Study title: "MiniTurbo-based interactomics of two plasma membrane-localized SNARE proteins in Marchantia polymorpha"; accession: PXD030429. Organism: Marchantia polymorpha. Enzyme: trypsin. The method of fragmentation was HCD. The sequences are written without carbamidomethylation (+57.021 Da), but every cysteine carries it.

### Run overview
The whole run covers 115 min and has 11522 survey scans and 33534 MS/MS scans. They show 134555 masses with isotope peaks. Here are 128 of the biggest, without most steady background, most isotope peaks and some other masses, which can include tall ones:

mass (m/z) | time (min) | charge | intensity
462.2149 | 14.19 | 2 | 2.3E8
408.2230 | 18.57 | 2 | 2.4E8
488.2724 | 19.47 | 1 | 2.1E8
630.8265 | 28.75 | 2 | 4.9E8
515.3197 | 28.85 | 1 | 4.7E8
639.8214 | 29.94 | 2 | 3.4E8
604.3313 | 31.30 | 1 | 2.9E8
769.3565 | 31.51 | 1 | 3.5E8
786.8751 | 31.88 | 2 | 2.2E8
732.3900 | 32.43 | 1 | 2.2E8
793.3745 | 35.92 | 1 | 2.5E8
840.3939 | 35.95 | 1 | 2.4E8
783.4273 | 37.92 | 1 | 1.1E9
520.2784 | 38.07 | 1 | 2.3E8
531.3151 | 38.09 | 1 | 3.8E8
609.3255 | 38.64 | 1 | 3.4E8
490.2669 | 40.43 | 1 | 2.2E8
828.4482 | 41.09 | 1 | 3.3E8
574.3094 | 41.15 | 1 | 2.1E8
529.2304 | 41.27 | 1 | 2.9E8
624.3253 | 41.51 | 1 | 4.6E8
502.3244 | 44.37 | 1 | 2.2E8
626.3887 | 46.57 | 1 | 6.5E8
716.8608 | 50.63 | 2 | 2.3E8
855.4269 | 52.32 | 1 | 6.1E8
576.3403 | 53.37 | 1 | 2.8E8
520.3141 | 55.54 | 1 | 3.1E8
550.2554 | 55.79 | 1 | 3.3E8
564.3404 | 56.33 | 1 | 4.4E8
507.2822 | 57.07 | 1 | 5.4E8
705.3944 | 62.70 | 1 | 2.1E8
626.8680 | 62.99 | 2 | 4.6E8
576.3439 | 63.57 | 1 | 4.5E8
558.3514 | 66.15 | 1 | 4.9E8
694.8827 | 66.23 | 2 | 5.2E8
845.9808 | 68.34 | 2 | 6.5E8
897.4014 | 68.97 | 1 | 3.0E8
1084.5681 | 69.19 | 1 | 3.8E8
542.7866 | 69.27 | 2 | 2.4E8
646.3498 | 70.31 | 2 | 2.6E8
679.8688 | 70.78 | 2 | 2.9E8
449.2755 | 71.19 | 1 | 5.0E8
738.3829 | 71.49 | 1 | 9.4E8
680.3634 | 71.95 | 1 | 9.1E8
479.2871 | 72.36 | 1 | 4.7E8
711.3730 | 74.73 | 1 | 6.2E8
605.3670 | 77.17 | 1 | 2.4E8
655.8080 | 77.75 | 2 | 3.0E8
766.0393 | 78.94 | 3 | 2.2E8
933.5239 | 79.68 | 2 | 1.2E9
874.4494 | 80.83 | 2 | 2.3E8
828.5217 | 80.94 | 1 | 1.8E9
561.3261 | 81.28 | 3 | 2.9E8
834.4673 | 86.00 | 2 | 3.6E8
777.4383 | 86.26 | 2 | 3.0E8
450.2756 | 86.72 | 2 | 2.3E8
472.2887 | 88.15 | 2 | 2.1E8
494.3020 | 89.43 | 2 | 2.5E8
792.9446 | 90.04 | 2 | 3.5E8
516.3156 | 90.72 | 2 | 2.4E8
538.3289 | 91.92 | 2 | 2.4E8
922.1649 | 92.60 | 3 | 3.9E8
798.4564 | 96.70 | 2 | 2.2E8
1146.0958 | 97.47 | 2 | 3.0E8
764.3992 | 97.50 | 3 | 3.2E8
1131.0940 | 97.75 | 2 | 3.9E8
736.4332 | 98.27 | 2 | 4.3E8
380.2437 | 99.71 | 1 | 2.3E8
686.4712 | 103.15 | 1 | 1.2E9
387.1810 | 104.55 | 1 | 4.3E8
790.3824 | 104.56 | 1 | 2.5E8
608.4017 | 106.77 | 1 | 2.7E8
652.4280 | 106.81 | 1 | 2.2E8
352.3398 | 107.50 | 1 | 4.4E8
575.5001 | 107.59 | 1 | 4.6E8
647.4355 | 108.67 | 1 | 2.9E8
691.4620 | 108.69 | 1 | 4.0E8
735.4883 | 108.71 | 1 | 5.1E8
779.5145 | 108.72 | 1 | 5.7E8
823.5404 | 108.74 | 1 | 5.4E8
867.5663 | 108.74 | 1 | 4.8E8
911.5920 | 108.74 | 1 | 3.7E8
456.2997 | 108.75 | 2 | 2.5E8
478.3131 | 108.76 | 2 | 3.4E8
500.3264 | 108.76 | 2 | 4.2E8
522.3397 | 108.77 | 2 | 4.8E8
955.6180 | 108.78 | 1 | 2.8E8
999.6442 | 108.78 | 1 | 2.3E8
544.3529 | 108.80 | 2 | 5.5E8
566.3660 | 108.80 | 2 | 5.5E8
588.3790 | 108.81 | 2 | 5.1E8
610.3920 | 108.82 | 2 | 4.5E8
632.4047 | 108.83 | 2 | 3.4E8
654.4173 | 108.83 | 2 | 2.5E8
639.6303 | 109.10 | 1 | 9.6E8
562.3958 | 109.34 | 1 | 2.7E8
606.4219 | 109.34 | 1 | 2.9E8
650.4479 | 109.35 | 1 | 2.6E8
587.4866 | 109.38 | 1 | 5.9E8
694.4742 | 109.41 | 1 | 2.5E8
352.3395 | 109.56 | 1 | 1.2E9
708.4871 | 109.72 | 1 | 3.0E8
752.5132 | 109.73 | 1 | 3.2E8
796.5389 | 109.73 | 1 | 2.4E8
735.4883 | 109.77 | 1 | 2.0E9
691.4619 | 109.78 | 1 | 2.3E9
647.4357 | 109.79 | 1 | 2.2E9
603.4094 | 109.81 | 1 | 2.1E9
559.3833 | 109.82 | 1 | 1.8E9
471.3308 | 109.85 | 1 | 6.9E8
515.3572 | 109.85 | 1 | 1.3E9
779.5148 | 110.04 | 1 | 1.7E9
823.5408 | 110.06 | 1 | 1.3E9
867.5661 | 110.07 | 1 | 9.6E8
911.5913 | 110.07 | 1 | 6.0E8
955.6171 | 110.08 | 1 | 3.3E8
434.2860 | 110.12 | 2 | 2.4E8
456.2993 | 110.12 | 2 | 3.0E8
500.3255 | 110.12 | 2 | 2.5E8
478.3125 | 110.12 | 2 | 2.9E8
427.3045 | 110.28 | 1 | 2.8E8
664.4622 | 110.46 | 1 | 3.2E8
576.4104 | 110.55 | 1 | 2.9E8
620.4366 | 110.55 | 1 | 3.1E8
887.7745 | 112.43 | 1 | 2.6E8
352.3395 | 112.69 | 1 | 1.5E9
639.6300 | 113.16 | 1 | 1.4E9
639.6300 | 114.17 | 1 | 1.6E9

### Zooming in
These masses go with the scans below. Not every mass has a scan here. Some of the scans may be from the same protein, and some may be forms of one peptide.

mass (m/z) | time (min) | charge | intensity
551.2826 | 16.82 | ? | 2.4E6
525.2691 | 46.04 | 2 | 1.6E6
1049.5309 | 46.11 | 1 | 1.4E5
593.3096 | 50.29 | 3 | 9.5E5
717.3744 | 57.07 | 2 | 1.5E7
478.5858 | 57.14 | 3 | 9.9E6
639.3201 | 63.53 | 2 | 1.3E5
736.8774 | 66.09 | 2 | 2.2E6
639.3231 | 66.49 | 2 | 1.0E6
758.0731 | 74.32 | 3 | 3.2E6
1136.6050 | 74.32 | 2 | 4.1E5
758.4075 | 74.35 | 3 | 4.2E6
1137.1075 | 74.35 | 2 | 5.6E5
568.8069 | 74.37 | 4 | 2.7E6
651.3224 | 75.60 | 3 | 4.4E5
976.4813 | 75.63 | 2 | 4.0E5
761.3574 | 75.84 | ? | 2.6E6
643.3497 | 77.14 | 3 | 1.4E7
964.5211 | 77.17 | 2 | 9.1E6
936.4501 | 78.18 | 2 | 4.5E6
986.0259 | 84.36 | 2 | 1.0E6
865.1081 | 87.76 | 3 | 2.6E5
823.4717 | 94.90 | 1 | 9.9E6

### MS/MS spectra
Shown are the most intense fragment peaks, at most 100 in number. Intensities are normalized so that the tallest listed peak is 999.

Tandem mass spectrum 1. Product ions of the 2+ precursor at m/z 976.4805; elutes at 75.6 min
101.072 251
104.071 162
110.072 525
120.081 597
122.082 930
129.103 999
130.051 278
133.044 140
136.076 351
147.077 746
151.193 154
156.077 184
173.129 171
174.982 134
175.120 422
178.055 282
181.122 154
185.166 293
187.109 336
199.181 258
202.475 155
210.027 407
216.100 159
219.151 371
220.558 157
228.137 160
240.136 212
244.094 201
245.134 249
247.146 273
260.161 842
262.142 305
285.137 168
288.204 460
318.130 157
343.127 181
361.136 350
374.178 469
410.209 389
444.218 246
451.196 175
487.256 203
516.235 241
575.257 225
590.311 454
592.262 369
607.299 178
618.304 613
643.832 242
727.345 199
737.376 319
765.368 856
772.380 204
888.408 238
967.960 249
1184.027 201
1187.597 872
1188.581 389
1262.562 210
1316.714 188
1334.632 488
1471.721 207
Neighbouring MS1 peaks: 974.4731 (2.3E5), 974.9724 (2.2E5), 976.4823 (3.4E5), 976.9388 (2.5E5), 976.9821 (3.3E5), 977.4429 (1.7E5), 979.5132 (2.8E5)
Ion assignments:
1187.597,y11
765.368,b6
618.304,b5
120.081,immonium F
110.072,immonium H
590.311,a5
410.209,b3
219.151,a2
592.262,y5
136.076,immonium Y
737.376,a6
262.142,y2
247.146,b2
967.960,precursor-NH3(2+)
1471.721,y13
772.380,b14-H2O(2+)
Peptide: FVYAHFPINASISNEKD (0.85); something else (0.15)
Protein: Large ribosomal subunit protein uL6 alpha-beta domain-containing protein (AXG93_1913s1940, A0A176WLA8)

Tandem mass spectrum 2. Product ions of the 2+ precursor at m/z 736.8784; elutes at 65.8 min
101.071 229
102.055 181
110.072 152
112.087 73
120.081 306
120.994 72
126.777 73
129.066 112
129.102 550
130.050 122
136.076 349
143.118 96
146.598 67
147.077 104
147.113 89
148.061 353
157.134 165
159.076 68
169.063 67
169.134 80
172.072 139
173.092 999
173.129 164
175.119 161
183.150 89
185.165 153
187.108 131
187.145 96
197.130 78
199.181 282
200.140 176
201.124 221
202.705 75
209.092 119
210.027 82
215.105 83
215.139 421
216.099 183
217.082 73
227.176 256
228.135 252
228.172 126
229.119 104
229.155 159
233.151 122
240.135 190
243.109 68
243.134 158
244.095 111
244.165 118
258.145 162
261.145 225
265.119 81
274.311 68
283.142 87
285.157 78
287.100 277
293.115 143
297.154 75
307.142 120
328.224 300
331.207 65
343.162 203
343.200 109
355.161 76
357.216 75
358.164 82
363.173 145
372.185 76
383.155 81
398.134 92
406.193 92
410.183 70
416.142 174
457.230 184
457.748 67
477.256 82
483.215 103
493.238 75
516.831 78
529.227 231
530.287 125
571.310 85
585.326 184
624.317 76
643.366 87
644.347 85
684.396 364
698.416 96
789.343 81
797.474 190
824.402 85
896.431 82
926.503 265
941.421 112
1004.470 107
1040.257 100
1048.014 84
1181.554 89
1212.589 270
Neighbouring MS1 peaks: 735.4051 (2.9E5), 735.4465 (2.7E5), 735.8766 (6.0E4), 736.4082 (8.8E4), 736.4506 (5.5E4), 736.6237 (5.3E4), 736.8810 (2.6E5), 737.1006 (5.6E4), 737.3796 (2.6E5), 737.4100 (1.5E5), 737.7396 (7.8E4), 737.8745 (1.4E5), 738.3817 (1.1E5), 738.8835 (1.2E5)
Ion assignments:
684.396,b6
148.061,y1
529.227,y5-H2O
261.145,y2
797.474,b7
585.326,b5
102.055,immonium E
243.134,y2-H2O
228.172,b2
130.050,y1-H2O
343.200,b3
358.164,y3-H2O
Peptide: VKDELVLEGNDIE (0.99)
Protein: Large ribosomal subunit protein uL6 alpha-beta domain-containing protein (AXG93_1913s1940, A0A176WLA8)

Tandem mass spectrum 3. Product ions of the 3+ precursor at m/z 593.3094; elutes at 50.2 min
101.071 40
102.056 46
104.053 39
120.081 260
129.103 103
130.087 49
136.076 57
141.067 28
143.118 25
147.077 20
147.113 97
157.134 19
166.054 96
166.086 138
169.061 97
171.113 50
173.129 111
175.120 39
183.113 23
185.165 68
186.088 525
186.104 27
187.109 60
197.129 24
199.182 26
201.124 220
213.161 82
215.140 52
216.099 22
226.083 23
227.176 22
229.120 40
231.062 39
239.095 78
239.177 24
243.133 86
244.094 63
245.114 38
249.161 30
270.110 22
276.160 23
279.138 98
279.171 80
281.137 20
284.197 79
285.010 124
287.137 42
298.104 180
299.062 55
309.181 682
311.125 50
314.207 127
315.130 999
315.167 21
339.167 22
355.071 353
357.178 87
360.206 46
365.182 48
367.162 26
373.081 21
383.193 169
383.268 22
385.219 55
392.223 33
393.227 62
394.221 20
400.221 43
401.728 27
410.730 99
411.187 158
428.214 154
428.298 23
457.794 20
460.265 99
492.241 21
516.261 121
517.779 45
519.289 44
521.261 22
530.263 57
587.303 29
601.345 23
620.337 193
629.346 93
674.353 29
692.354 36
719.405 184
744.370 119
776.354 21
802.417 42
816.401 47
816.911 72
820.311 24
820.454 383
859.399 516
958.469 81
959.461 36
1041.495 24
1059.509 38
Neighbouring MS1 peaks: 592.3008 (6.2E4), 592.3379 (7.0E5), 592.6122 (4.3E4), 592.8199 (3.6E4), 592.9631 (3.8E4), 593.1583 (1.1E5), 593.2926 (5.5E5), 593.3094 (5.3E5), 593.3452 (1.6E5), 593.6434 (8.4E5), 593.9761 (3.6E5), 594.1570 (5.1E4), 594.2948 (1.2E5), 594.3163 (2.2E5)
Ion assignments:
859.399,b7
820.454,y7
620.337,y5
719.405,y6
516.261,b4
744.370,b6
129.103,y1-H2O
460.265,y8(2+)
410.730,y7(2+)
147.113,y1
629.346,b5
958.469,b8
530.263,b9(2+)
385.219,b3
130.087,y1-NH3
816.401,b14(2+)
360.206,y6(2+)
102.056,immonium E
517.779,y9(2+)
519.289,y4
104.053,immonium M
1059.509,b9
587.303,precursor-H2O(3+)
401.728,y7-H2O(2+)
1041.495,b9-H2O
521.261,b9-H2O(2+)
Peptide: RVEMLDDVTVTRSEK (0.99)
Protein: Large ribosomal subunit protein uL6 alpha-beta domain-containing protein (AXG93_1913s1940, A0A176WLA8)

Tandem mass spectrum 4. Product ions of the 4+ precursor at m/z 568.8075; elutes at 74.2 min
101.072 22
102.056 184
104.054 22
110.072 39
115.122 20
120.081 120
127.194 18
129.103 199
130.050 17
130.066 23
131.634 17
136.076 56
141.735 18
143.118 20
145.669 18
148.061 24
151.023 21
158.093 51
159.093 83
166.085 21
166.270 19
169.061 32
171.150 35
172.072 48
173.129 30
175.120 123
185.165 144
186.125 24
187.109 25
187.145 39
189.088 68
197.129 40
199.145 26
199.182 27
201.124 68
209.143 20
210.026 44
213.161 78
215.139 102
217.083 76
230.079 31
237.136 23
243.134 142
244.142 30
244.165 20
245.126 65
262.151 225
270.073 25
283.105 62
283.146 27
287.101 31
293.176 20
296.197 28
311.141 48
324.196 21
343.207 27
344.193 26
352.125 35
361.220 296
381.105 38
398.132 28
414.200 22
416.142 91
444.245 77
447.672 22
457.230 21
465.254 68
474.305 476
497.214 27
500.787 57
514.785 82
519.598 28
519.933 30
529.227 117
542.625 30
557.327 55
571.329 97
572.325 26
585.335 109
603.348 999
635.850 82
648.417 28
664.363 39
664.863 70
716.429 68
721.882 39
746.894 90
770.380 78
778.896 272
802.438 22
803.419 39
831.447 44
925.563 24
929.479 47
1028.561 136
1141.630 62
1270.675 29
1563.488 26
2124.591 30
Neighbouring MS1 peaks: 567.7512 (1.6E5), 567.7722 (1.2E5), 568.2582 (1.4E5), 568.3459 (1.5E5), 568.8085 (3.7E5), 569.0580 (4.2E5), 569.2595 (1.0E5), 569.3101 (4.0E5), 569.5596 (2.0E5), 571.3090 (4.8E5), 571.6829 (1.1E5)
Ion assignments:
603.348,y5
474.305,y4
361.220,y3
778.896,b14(2+)
262.151,y2
102.056,immonium E
185.165,int LV-CO
243.134,int EL
1028.561,b9
175.120,y1
585.335,y5-H2O
215.139,int EL-CO
571.329,b10(2+)
416.142,int EGND
635.850,b11(2+)
514.785,b9(2+)
213.161,int LV
770.380,b14-NH3(2+)
444.245,b4
217.083,b2
189.088,a2
465.254,b8(2+)
716.429,y6
245.126,y2-NH3
158.093,y1-NH3
172.072,int GN
831.447,y7
664.363,b12(2+)
230.079,int ND
287.101,int GND
244.142,y2-H2O
519.933,b14(3+) M+1
1270.675,b11
519.598,b14(3+)
343.207,y3-H2O
344.193,b6(2+)
187.109,int VS
414.200,int LEGN
457.230,int DELV
293.176,y5-H2O(2+)
Peptide: SEKVKDELVLEGNDIELVSR (0.99)
Protein: Large ribosomal subunit protein uL6 alpha-beta domain-containing protein (AXG93_1913s1940, A0A176WLA8)

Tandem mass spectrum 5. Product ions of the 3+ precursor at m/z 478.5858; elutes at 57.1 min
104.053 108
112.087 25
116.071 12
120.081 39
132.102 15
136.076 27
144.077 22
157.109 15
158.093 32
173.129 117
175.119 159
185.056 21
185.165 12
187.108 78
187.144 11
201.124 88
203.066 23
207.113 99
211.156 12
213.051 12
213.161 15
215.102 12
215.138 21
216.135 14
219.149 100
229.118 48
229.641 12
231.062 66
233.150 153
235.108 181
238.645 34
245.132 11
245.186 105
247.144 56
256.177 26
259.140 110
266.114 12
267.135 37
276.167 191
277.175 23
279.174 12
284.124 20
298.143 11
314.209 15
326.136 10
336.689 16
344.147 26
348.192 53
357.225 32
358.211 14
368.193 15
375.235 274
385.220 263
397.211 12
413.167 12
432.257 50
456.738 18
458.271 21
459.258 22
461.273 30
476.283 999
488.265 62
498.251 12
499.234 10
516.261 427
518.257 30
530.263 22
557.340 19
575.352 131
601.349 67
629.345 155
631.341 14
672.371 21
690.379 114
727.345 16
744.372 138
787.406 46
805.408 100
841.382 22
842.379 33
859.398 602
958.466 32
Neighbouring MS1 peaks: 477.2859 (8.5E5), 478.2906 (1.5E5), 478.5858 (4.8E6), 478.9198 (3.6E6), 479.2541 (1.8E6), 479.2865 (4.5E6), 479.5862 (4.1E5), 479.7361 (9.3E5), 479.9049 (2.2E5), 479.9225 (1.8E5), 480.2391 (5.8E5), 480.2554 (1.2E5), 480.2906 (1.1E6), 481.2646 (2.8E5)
Against scan 3, the neutral mass is about 344.17 Da lighter. Shared peaks include scan 3's b3, b4, b5, b6, b7, b8 and b9(2+). Moved by the same mass, divided by the ion's charge: that scan's y4 to 175.119 (y1 here), y5 to 276.167 (y2 here), y6 to 375.235 (y3 here), y7 to 476.283 (y4 here), y7(2+) to 238.645 (y4(2+) here).
Ion assignments:
476.283,y4
859.398,b7
516.261,b4
375.235,y3
385.220,b3
276.167,y2
175.119,y1
629.345,b5
744.372,b6
575.352,y5
173.129,int VT-CO
690.379,y6
259.140,y2-NH3
104.053,immonium M
805.408,y7
201.124,int VT
187.108,int DV-CO
601.349,a5
231.062,int DD
488.265,a4
229.118,int VE
120.081,b2-NH3(2+)
238.645,y4(2+)
842.379,b7-NH3
958.466,b8
158.093,y1-NH3
357.225,a3
256.177,b2
344.147,int LDD
112.087,immonium R-NH3
203.066,int DD-CO
530.263,b9(2+)
841.382,b7-H2O
459.258,y4-NH3
672.371,y6-H2O
458.271,y4-H2O
557.340,y5-H2O
727.345,b6-NH3
336.689,y6-H2O(2+)
157.109,y1-H2O
368.193,b3-NH3
358.211,y3-NH3
498.251,b4-H2O
279.174,y5-H2O(2+)
229.641,y4-H2O(2+)
215.102,int DV
245.132,int ML
499.234,b4-NH3
Peptide: RVEMLDDVTVTR (0.99)
Protein: Large ribosomal subunit protein uL6 alpha-beta domain-containing protein (AXG93_1913s1940, A0A176WLA8)

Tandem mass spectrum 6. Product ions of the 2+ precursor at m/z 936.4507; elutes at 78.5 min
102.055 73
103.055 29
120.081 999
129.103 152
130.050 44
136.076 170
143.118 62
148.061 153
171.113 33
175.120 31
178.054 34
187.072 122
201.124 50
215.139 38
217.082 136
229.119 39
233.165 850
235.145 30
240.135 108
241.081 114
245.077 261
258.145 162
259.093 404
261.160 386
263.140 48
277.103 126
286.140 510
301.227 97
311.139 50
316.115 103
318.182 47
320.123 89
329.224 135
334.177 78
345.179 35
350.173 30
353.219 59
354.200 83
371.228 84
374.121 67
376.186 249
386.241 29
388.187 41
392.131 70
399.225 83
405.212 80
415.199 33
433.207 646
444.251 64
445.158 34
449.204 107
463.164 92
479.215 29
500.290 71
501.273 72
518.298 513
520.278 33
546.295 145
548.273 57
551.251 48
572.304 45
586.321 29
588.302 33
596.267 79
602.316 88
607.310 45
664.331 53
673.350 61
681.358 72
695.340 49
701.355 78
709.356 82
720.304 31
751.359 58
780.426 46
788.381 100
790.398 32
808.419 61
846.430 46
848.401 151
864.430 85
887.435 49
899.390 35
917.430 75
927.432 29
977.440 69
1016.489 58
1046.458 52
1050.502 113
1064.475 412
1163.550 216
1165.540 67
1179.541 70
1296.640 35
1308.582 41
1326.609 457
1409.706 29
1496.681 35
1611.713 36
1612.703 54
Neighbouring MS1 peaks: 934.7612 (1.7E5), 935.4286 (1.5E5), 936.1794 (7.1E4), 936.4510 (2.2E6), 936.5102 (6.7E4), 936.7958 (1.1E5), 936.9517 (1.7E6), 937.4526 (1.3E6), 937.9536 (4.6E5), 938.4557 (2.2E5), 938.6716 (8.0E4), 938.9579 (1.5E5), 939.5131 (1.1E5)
Ion assignments:
120.081,immonium F
233.165,a2
433.207,b4
518.298,a5
286.140,int LDG
1326.609,y12
1064.475,y10
259.093,y2-H2O
261.160,b2
245.077,int DE
376.186,b3
1163.550,y11
136.076,immonium Y
258.145,int EK
148.061,y1
848.401,y8
546.295,b5
217.082,int SE
277.103,y2
187.072,int AD
240.135,int EK-H2O
449.204,int DGIY
316.115,int ADE
463.164,y4
399.225,int LDGI
709.356,b6
405.212,a4
334.177,int GIY
102.055,immonium E
681.358,a6
392.131,y3
977.440,y9
374.121,y3-H2O
143.118,int GI-CO
808.419,b7
1046.458,y10-H2O
201.124,int SI
263.140,int YV
780.426,a7
130.050,y1-H2O
1308.582,y12-H2O
229.119,int LD
345.179,int SEK
1296.640,b12
445.158,y4-H2O
415.199,b4-H2O
171.113,int GI
720.304,y7
350.173,int YVS
235.145,int YV-CO
927.432,precursor-H2O(2+)
386.241,int KGSI
479.215,int YVSE
Peptide: FLDGIYVSEKGSIADEE (0.99)
Protein: Large ribosomal subunit protein uL6 alpha-beta domain-containing protein (AXG93_1913s1940, A0A176WLA8)

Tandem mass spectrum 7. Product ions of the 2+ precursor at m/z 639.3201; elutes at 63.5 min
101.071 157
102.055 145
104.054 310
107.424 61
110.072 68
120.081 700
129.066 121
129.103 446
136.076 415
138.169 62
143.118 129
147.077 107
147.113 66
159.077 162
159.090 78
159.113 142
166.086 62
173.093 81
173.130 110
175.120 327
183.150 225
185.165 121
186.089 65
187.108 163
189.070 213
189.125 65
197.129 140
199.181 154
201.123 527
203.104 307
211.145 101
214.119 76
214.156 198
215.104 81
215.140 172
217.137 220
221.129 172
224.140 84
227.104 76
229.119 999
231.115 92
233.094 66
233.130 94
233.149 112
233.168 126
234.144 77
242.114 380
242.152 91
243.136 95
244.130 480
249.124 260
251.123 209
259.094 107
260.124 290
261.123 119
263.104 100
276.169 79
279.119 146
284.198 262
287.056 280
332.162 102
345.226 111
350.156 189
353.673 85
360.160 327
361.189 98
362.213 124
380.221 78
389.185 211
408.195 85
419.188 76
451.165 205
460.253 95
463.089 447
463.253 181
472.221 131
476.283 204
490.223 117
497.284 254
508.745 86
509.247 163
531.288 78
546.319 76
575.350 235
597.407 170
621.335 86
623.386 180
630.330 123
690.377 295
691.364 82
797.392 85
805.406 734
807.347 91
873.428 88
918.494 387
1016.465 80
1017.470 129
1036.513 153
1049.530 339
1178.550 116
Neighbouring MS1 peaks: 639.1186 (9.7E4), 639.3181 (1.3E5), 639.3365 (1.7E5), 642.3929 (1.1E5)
Against scan 5, this peptide measures about 156.11 Da lighter. Shared peaks include that scan's y1, y2, y4, y5, y6 and y7. Shifted by that mass: scan 5's b4 to 360.160 (b3 here).
Ion assignments:
229.119,b2
805.406,y7
201.123,a2
918.494,y8
1049.530,y9
175.120,y1
360.160,b3
104.054,immonium M
690.377,y6
575.350,y5
476.283,y4
102.055,immonium E
332.162,a3
276.169,y2
Peptide: VEMLDDVTVTR (0.90)
Protein: Large ribosomal subunit protein uL6 alpha-beta domain-containing protein (AXG93_1913s1940, A0A176WLA8)

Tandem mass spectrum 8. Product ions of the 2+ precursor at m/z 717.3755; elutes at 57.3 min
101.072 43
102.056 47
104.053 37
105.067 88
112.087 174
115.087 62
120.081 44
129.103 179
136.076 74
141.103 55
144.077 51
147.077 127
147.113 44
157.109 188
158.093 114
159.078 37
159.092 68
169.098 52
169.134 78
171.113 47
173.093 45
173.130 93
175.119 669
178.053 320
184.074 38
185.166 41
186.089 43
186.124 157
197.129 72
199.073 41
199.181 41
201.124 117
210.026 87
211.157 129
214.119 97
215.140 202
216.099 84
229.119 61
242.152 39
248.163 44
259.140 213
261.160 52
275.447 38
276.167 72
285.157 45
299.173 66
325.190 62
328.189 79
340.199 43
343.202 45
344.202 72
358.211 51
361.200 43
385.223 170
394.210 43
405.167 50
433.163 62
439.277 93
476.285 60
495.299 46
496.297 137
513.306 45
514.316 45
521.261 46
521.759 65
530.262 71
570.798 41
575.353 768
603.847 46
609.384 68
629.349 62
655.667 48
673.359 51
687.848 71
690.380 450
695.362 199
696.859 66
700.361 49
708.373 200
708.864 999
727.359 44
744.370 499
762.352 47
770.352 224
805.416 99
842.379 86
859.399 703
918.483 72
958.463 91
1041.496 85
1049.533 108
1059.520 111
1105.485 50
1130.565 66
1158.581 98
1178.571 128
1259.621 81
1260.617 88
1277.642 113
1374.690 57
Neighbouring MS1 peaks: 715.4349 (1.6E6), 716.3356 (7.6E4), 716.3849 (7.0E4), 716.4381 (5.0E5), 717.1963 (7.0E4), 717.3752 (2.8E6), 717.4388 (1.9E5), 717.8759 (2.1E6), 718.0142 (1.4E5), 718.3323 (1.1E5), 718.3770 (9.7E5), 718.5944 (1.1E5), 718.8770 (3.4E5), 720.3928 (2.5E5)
The same neutral mass as scan 5, at another charge and at about the same time. Shared peaks include scan 5's b8, b9(2+), y1, y2, y4, y5, y6 and y7.
Ion assignments:
708.864,precursor-NH3(2+)
575.353,y5
859.399,b7
175.119,y1
744.370,b6
690.380,y6
259.140,y2-NH3
708.373,precursor-H2O(2+)
157.109,y1-H2O
112.087,immonium R-NH3
385.223,b3
1178.571,y10
201.124,int VT
158.093,y1-NH3
1277.642,y11
1059.520,b9
1049.533,y9
805.416,y7
1158.581,b10
173.130,int VT-CO
958.463,b8
1260.617,y11-NH3
842.379,b7-NH3
1041.496,b9-H2O
1259.621,b11
276.167,y2
918.483,y8
530.262,b9(2+)
629.349,b5
229.119,int VE
476.285,y4
358.211,y3-NH3
673.359,y6-NH3
102.056,immonium E
521.261,b9-H2O(2+)
570.798,b10-H2O(2+)
104.053,immonium M
Peptide: RVEMLDDVTVTR (0.99)
Protein: Large ribosomal subunit protein uL6 alpha-beta domain-containing protein (AXG93_1913s1940, A0A176WLA8)

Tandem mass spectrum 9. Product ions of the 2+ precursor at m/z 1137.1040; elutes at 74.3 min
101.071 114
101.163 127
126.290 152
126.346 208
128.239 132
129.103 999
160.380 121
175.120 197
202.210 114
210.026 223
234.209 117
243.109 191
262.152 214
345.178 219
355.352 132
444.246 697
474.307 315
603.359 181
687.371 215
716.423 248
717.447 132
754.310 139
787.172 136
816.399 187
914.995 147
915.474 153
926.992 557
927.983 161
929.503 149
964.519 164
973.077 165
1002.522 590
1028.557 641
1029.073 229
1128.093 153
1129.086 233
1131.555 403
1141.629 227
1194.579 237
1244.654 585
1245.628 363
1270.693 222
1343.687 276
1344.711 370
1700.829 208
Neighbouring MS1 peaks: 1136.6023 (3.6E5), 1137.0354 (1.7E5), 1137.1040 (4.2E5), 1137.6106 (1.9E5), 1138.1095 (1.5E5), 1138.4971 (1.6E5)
Ion assignments:
444.246,b4
1028.557,b9
1002.522,y9
1244.654,y11
1131.555,y10
474.307,y4
716.423,y6
1141.629,b10
1270.693,b11
345.178,b3
687.371,b6
262.152,y2
175.120,y1
816.399,b7
964.519,y17(2+)
1128.093,precursor-NH3(2+)
929.503,b8
914.995,y16(2+)
Peptide: SEKVKDELVLEGNDIELVSR isolated at M+1 (0.99)
Protein: Large ribosomal subunit protein uL6 alpha-beta domain-containing protein (AXG93_1913s1940, A0A176WLA8)

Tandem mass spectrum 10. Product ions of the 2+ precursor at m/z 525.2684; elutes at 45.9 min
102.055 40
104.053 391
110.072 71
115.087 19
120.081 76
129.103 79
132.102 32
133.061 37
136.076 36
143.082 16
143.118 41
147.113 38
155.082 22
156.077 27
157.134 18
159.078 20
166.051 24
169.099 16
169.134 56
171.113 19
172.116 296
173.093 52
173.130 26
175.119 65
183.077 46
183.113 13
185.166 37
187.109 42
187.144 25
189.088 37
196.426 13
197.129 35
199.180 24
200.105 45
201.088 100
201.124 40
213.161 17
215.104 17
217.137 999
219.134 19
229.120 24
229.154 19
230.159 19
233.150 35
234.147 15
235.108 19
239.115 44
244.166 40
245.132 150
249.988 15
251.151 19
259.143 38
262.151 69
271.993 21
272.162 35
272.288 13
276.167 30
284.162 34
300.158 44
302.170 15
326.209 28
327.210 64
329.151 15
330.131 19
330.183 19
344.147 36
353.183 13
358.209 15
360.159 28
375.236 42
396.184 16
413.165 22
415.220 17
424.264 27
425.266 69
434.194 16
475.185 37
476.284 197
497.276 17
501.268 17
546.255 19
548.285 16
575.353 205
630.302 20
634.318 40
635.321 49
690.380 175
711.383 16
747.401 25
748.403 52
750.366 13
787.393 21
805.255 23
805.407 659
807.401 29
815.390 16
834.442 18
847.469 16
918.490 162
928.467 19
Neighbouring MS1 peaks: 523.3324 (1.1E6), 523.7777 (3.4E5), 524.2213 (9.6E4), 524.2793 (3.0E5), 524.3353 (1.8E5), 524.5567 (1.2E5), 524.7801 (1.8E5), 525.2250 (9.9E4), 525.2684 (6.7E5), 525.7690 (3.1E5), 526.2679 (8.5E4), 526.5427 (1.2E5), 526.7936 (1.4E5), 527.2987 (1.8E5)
Against scan 7, this peptide measures about 228.10 Da lighter. Shared peaks include scan 7's y1, y2, y4, y5, y6, y7 and y8.
Ion assignments:
217.137,a2
805.407,y7
104.053,immonium M
575.353,y5
476.284,y4
690.380,y6
918.490,y8
245.132,b2
175.119,y1
187.109,int DV-CO
375.236,y3
201.124,int VT
259.143,y2-NH3
475.185,b4
344.147,int LDD
284.162,int TVT-H2O
276.167,y2
360.159,b3
173.130,int VT-CO
229.120,int LD
787.393,y7-H2O
330.131,int DDV
215.104,int DV
415.220,int DVTV
358.209,y3-NH3
302.170,int TVT
183.113,int VT-H2O
Peptide: MLDDVTVTR (0.99)
Protein: Large ribosomal subunit protein uL6 alpha-beta domain-containing protein (AXG93_1913s1940, A0A176WLA8)

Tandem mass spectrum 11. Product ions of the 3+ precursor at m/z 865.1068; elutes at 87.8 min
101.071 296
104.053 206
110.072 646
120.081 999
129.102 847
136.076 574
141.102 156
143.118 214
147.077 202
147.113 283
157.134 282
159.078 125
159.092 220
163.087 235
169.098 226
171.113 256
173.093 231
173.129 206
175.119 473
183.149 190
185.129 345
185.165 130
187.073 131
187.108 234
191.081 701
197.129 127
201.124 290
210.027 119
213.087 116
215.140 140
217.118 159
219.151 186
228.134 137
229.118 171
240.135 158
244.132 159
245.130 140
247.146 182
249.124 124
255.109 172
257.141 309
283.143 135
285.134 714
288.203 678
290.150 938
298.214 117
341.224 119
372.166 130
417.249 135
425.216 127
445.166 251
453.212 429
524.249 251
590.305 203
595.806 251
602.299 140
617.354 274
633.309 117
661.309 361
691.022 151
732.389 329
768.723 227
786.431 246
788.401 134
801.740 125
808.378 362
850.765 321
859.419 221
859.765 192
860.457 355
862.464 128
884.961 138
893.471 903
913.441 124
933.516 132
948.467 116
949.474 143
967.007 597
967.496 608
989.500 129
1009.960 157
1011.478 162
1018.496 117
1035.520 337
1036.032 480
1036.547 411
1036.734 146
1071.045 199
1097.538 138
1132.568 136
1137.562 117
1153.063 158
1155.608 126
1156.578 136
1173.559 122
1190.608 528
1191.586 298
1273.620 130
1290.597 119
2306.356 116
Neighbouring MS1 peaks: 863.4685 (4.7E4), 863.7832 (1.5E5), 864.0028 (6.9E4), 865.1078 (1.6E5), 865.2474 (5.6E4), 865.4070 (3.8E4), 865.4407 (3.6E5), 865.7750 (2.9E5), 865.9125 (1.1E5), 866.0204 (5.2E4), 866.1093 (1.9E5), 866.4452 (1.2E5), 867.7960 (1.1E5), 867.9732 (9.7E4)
Ion assignments:
120.081,immonium F
290.150,b2
893.471,y16(2+)
285.134,int HF
191.081,b1
288.203,y2
110.072,immonium H
967.007,y17(2+)
136.076,immonium Y
1190.608,y10
175.119,y1
453.212,b3
808.378,b6
661.309,b5
1035.520,y18(2+)
732.389,y6
257.141,int HF-CO
201.124,int SI
617.354,y5
524.249,b4
595.806,y10(2+)
163.087,a1
768.723,y20(3+)
859.419,precursor-NH3(3+)
173.129,int SI-CO
1071.045,y19(2+)
602.299,b10(2+)
245.130,int FP
884.961,y16-NH3(2+)
228.134,int IN
1132.568,b9
417.249,y3
788.401,y14(2+)
372.166,int YAH
425.216,a3
159.078,int AS
1173.559,y10-NH3
633.309,a5
Peptide: [+43.0058]-FVYAHFPINASISNEKDSIEIR (0.90)
Protein: Large ribosomal subunit protein uL6 alpha-beta domain-containing protein (AXG93_1913s1940, A0A176WLA8)

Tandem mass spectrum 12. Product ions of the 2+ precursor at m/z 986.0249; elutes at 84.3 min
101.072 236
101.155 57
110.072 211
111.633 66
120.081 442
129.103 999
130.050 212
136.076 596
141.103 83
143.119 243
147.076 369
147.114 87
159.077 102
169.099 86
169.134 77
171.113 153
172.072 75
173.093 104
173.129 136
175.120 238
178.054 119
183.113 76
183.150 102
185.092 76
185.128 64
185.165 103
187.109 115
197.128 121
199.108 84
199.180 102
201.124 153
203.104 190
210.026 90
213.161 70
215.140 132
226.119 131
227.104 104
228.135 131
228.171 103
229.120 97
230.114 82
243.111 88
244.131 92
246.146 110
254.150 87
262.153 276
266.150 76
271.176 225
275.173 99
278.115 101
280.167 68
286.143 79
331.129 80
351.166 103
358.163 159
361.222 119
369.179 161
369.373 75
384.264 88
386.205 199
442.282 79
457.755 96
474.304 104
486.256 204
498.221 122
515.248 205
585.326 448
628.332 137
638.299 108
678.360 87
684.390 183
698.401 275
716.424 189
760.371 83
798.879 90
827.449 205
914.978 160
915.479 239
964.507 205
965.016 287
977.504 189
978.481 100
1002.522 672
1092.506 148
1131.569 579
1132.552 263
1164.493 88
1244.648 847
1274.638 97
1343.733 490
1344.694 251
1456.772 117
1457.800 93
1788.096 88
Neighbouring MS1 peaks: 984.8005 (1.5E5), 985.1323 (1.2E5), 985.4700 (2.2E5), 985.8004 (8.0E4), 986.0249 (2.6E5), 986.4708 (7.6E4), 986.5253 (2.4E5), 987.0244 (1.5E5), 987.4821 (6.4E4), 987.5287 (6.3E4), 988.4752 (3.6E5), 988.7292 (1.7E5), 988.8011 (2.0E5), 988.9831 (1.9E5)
Compared with scan 4, this peptide measures about 301.17 Da lighter. The peaks in common include scan 4's y1, y2, y3, y4 and y6.
Ion assignments:
1244.648,y11
1002.522,y9
1131.569,y10
1343.733,y12
585.326,y5-H2O
262.153,y2
915.479,y16(2+) M+1
175.120,y1
271.176,b2
515.248,b4
486.256,int KDEL
386.205,b3
716.424,y6
977.504,precursor-NH3(2+)
369.179,b3-NH3
914.978,y16(2+)
358.163,int DEL
628.332,b5
498.221,b4-NH3
361.222,y3
474.304,y4
254.150,b2-NH3
Peptide: [+43.0058]-VKDELVLEGNDIELVSR (0.90)
Protein: Large ribosomal subunit protein uL6 alpha-beta domain-containing protein (AXG93_1913s1940, A0A176WLA8)

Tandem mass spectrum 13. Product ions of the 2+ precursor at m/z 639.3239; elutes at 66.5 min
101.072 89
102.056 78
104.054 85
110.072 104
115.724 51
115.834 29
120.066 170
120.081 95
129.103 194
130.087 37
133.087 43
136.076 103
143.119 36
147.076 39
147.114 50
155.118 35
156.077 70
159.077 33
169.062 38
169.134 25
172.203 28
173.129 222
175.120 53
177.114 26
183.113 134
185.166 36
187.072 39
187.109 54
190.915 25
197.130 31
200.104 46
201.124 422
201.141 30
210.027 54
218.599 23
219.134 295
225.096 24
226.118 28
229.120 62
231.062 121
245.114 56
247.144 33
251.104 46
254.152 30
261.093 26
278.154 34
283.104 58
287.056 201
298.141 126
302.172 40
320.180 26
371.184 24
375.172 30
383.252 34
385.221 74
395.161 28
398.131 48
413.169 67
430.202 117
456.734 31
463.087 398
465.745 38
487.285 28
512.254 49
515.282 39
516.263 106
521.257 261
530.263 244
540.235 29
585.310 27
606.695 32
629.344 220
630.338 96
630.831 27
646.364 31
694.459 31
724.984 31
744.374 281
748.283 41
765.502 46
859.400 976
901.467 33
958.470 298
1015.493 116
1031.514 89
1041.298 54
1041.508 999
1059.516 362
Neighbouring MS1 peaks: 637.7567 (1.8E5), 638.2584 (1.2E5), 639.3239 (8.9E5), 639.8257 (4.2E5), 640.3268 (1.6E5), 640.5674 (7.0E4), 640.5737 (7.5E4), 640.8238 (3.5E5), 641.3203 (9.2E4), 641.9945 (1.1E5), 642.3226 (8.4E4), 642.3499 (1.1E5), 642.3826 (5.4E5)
Compared with scan 5, the neutral mass is about 156.10 Da lighter. Shared peaks include scan 5's b3, b4, b5, b6, b7, b8 and b9(2+). Moved by the same mass: scan 5's y2 to 120.066 (y1 here), y3 to 219.134 (y2 here), y4 to 320.180 (y3 here).
Ion assignments:
1041.508,b9-H2O
859.400,b7
201.124,y2-H2O
1059.516,b9
958.470,b8
219.134,y2
744.374,b6
521.257,b9-H2O(2+)
530.263,b9(2+)
629.344,b5
120.066,y1
231.062,int DD
430.202,b7(2+)
516.263,b4
104.054,immonium M
102.056,y1-H2O
385.221,b3
229.120,int VE
302.172,y3-H2O
320.180,y3
261.093,int EM
Peptide: RVEMLDDVTVT (0.99)
Protein: Large ribosomal subunit protein uL6 alpha-beta domain-containing protein (AXG93_1913s1940, A0A176WLA8)

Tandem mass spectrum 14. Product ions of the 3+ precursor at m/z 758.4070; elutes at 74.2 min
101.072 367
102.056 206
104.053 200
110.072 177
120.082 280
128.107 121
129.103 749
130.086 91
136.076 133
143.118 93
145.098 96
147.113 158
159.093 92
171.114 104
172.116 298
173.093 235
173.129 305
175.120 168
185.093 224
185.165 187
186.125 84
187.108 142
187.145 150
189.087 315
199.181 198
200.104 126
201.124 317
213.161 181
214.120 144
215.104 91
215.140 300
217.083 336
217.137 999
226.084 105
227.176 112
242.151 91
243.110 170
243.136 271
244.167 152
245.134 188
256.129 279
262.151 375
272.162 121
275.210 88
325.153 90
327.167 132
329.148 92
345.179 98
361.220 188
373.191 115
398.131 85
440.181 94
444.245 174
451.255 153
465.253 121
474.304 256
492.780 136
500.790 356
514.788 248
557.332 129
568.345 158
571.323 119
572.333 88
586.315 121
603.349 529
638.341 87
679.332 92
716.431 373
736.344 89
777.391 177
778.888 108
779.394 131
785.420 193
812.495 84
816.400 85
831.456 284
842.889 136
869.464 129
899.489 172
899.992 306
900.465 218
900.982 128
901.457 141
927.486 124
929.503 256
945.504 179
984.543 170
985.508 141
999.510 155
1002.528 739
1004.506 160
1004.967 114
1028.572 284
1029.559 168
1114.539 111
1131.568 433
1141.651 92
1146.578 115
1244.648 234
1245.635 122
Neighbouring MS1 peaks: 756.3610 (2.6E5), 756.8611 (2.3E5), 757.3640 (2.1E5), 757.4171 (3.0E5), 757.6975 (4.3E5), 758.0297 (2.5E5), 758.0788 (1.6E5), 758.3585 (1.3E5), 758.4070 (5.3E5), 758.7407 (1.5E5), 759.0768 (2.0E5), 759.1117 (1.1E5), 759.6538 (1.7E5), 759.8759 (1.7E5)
Ion assignments:
1002.528,y9
603.349,y5
1131.568,y10
262.151,y2
716.431,y6
217.083,b2
189.087,a2
831.456,y7
1028.572,b9
474.304,y4
929.503,b8
514.788,b9(2+)
173.093,b3(2+)
1244.648,y11
102.056,immonium E
361.220,y3
945.504,y8
444.245,b4
175.120,y1
985.508,y9-NH3
327.167,b3-H2O
779.394,b14(2+) M+1
927.486,y8-H2O
465.253,b8(2+)
586.315,y5-NH3
571.323,b10(2+)
1114.539,y10-NH3
778.888,b14(2+)
345.179,b3
1141.651,b10
572.333,b5
816.400,b7
Peptide: SEKVKDELVLEGNDIELVSR isolated at M+1 (0.99)
Protein: Large ribosomal subunit protein uL6 alpha-beta domain-containing protein (AXG93_1913s1940, A0A176WLA8)

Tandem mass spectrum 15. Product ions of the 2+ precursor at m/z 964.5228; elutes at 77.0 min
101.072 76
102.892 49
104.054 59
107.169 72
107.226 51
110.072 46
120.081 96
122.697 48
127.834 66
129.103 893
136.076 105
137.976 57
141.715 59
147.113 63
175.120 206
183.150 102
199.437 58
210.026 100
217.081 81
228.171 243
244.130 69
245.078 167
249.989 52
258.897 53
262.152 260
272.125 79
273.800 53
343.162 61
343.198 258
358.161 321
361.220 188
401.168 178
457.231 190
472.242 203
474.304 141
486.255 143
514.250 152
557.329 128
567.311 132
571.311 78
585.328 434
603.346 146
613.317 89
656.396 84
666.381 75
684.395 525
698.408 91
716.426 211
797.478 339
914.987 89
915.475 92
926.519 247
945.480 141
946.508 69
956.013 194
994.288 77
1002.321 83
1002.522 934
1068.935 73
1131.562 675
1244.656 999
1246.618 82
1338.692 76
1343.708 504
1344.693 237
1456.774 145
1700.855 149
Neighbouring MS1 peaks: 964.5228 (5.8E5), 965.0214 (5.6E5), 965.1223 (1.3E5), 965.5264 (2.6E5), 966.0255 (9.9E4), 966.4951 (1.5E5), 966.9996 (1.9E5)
Against scan 12, the neutral mass is about 43.00 Da lighter. Recurring here: scan 12's y3, y4, y6, y9, y10, y11, y12 and y16(2+). Shifted by that mass: scan 12's b2 to 228.171, b3 to 343.198, b4 to 472.242, b5 to 585.328.
Ion assignments:
1244.656,y11
1002.522,y9
1131.562,y10
684.395,b6
1343.708,y12
585.328,b5
797.478,b7
358.161,int DEL
262.152,y2
343.198,b3
926.519,b8
228.171,b2
716.426,y6
175.120,y1
472.242,b4
956.013,precursor-NH3(2+)
457.231,int DELV
361.220,y3
245.078,int DE
1700.855,y15
603.346,y5
486.255,int KDEL
474.304,y4
567.311,b5-H2O
557.329,a5
914.987,y16(2+)
656.396,a6
217.081,int DE-CO
666.381,b6-H2O
244.130,int KD
343.162,int NDI
Peptide: VKDELVLEGNDIELVSR (0.99)
Protein: Large ribosomal subunit protein uL6 alpha-beta domain-containing protein (AXG93_1913s1940, A0A176WLA8)

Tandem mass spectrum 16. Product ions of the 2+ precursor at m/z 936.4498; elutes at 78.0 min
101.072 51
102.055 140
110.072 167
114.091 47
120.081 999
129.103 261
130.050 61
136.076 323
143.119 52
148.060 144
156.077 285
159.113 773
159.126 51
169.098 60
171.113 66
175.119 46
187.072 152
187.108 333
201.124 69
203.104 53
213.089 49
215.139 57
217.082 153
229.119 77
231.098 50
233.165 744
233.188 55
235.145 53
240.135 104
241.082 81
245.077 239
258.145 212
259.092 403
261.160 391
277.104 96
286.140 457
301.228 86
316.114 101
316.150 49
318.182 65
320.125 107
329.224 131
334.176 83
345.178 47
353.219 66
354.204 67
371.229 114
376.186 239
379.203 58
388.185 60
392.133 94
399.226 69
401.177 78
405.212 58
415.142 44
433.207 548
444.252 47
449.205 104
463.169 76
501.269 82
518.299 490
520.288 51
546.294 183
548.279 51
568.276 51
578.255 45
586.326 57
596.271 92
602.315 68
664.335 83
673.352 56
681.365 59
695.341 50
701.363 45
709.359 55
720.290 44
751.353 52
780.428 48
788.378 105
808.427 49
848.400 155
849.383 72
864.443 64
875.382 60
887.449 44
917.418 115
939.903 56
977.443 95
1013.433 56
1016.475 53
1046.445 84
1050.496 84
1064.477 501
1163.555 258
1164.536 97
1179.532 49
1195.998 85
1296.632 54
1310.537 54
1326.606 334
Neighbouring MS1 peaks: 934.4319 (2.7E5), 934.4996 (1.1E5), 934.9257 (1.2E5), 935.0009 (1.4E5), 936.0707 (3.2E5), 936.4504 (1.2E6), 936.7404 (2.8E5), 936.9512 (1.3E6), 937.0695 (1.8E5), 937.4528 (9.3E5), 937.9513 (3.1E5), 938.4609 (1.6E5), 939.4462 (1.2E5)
The same precursor as scan 6. Shared peaks include that scan's y2, y3, y4, y8, y9, y10, y11 and y12.
Ion assignments:
120.081,immonium F
159.113,int VS-CO
233.165,a2
433.207,b4
1064.477,y10
518.299,a5
286.140,int LDG
259.092,y2-H2O
261.160,b2
1326.606,y12
187.108,int VS
136.076,immonium Y
1163.555,y11
245.077,int DE
376.186,b3
258.145,int EK
546.294,b5
848.400,y8
217.082,int SE
187.072,int AD
148.060,y1
102.055,immonium E
449.205,int DGIY
240.135,int EK-H2O
316.114,int ADE
277.104,y2
977.443,y9
392.133,y3
334.176,int GIY
229.119,int LD
463.169,y4
201.124,int SI
399.226,int LDGI
171.113,int GI
130.050,y1-H2O
169.098,int VS-H2O
681.365,a6
405.212,a4
709.359,b6
143.119,int GI-CO
808.427,b7
316.150,int VSE
780.428,a7
345.178,int SEK
Peptide: FLDGIYVSEKGSIADEE (0.99)
Protein: Large ribosomal subunit protein uL6 alpha-beta domain-containing protein (AXG93_1913s1940, A0A176WLA8)

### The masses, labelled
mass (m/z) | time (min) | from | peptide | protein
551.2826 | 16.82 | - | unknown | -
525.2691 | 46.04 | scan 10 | MLDDVTVTR | Large ribosomal subunit protein uL6 alpha-beta domain-containing protein (A0A176WLA8)
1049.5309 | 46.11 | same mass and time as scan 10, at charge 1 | MLDDVTVTR | Large ribosomal subunit protein uL6 alpha-beta domain-containing protein (A0A176WLA8)
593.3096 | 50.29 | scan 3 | RVEMLDDVTVTRSEK | Large ribosomal subunit protein uL6 alpha-beta domain-containing protein (A0A176WLA8)
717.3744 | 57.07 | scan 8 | RVEMLDDVTVTR | Large ribosomal subunit protein uL6 alpha-beta domain-containing protein (A0A176WLA8)
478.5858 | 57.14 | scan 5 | RVEMLDDVTVTR | Large ribosomal subunit protein uL6 alpha-beta domain-containing protein (A0A176WLA8)
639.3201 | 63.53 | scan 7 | VEMLDDVTVTR | Large ribosomal subunit protein uL6 alpha-beta domain-containing protein (A0A176WLA8)
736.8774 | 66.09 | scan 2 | VKDELVLEGNDIE | Large ribosomal subunit protein uL6 alpha-beta domain-containing protein (A0A176WLA8)
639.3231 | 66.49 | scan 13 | RVEMLDDVTVT | Large ribosomal subunit protein uL6 alpha-beta domain-containing protein (A0A176WLA8)
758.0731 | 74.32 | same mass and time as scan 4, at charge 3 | SEKVKDELVLEGNDIELVSR | Large ribosomal subunit protein uL6 alpha-beta domain-containing protein (A0A176WLA8)
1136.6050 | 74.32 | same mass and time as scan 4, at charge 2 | SEKVKDELVLEGNDIELVSR | Large ribosomal subunit protein uL6 alpha-beta domain-containing protein (A0A176WLA8)
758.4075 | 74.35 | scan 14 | SEKVKDELVLEGNDIELVSR isolated at M+1 | Large ribosomal subunit protein uL6 alpha-beta domain-containing protein (A0A176WLA8)
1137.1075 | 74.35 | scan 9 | SEKVKDELVLEGNDIELVSR isolated at M+1 | Large ribosomal subunit protein uL6 alpha-beta domain-containing protein (A0A176WLA8)
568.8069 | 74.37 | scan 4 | SEKVKDELVLEGNDIELVSR | Large ribosomal subunit protein uL6 alpha-beta domain-containing protein (A0A176WLA8)
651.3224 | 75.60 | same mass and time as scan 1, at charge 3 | FVYAHFPINASISNEKD | Large ribosomal subunit protein uL6 alpha-beta domain-containing protein (A0A176WLA8)
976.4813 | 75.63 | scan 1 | FVYAHFPINASISNEKD | Large ribosomal subunit protein uL6 alpha-beta domain-containing protein (A0A176WLA8)
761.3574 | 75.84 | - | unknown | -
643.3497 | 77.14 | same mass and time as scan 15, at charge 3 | VKDELVLEGNDIELVSR | Large ribosomal subunit protein uL6 alpha-beta domain-containing protein (A0A176WLA8)
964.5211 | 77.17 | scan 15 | VKDELVLEGNDIELVSR | Large ribosomal subunit protein uL6 alpha-beta domain-containing protein (A0A176WLA8)
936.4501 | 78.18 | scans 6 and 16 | FLDGIYVSEKGSIADEE | Large ribosomal subunit protein uL6 alpha-beta domain-containing protein (A0A176WLA8)
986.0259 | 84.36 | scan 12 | [+43.0058]-VKDELVLEGNDIELVSR | Large ribosomal subunit protein uL6 alpha-beta domain-containing protein (A0A176WLA8)
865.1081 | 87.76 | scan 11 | [+43.0058]-FVYAHFPINASISNEKDSIEIR | Large ribosomal subunit protein uL6 alpha-beta domain-containing protein (A0A176WLA8)
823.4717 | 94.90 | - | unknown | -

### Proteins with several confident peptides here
- Scans 1, 2, 3, 4, 5, 6, 7, 8, 9, 10, 11, 12, 13, 14, 15 and 16: 11 peptides of Large ribosomal subunit protein uL6 alpha-beta domain-containing protein (AXG93_1913s1940, A0A176WLA8). These scans cover residues 95-116, 126-157 and 176-192 of its 192 residues.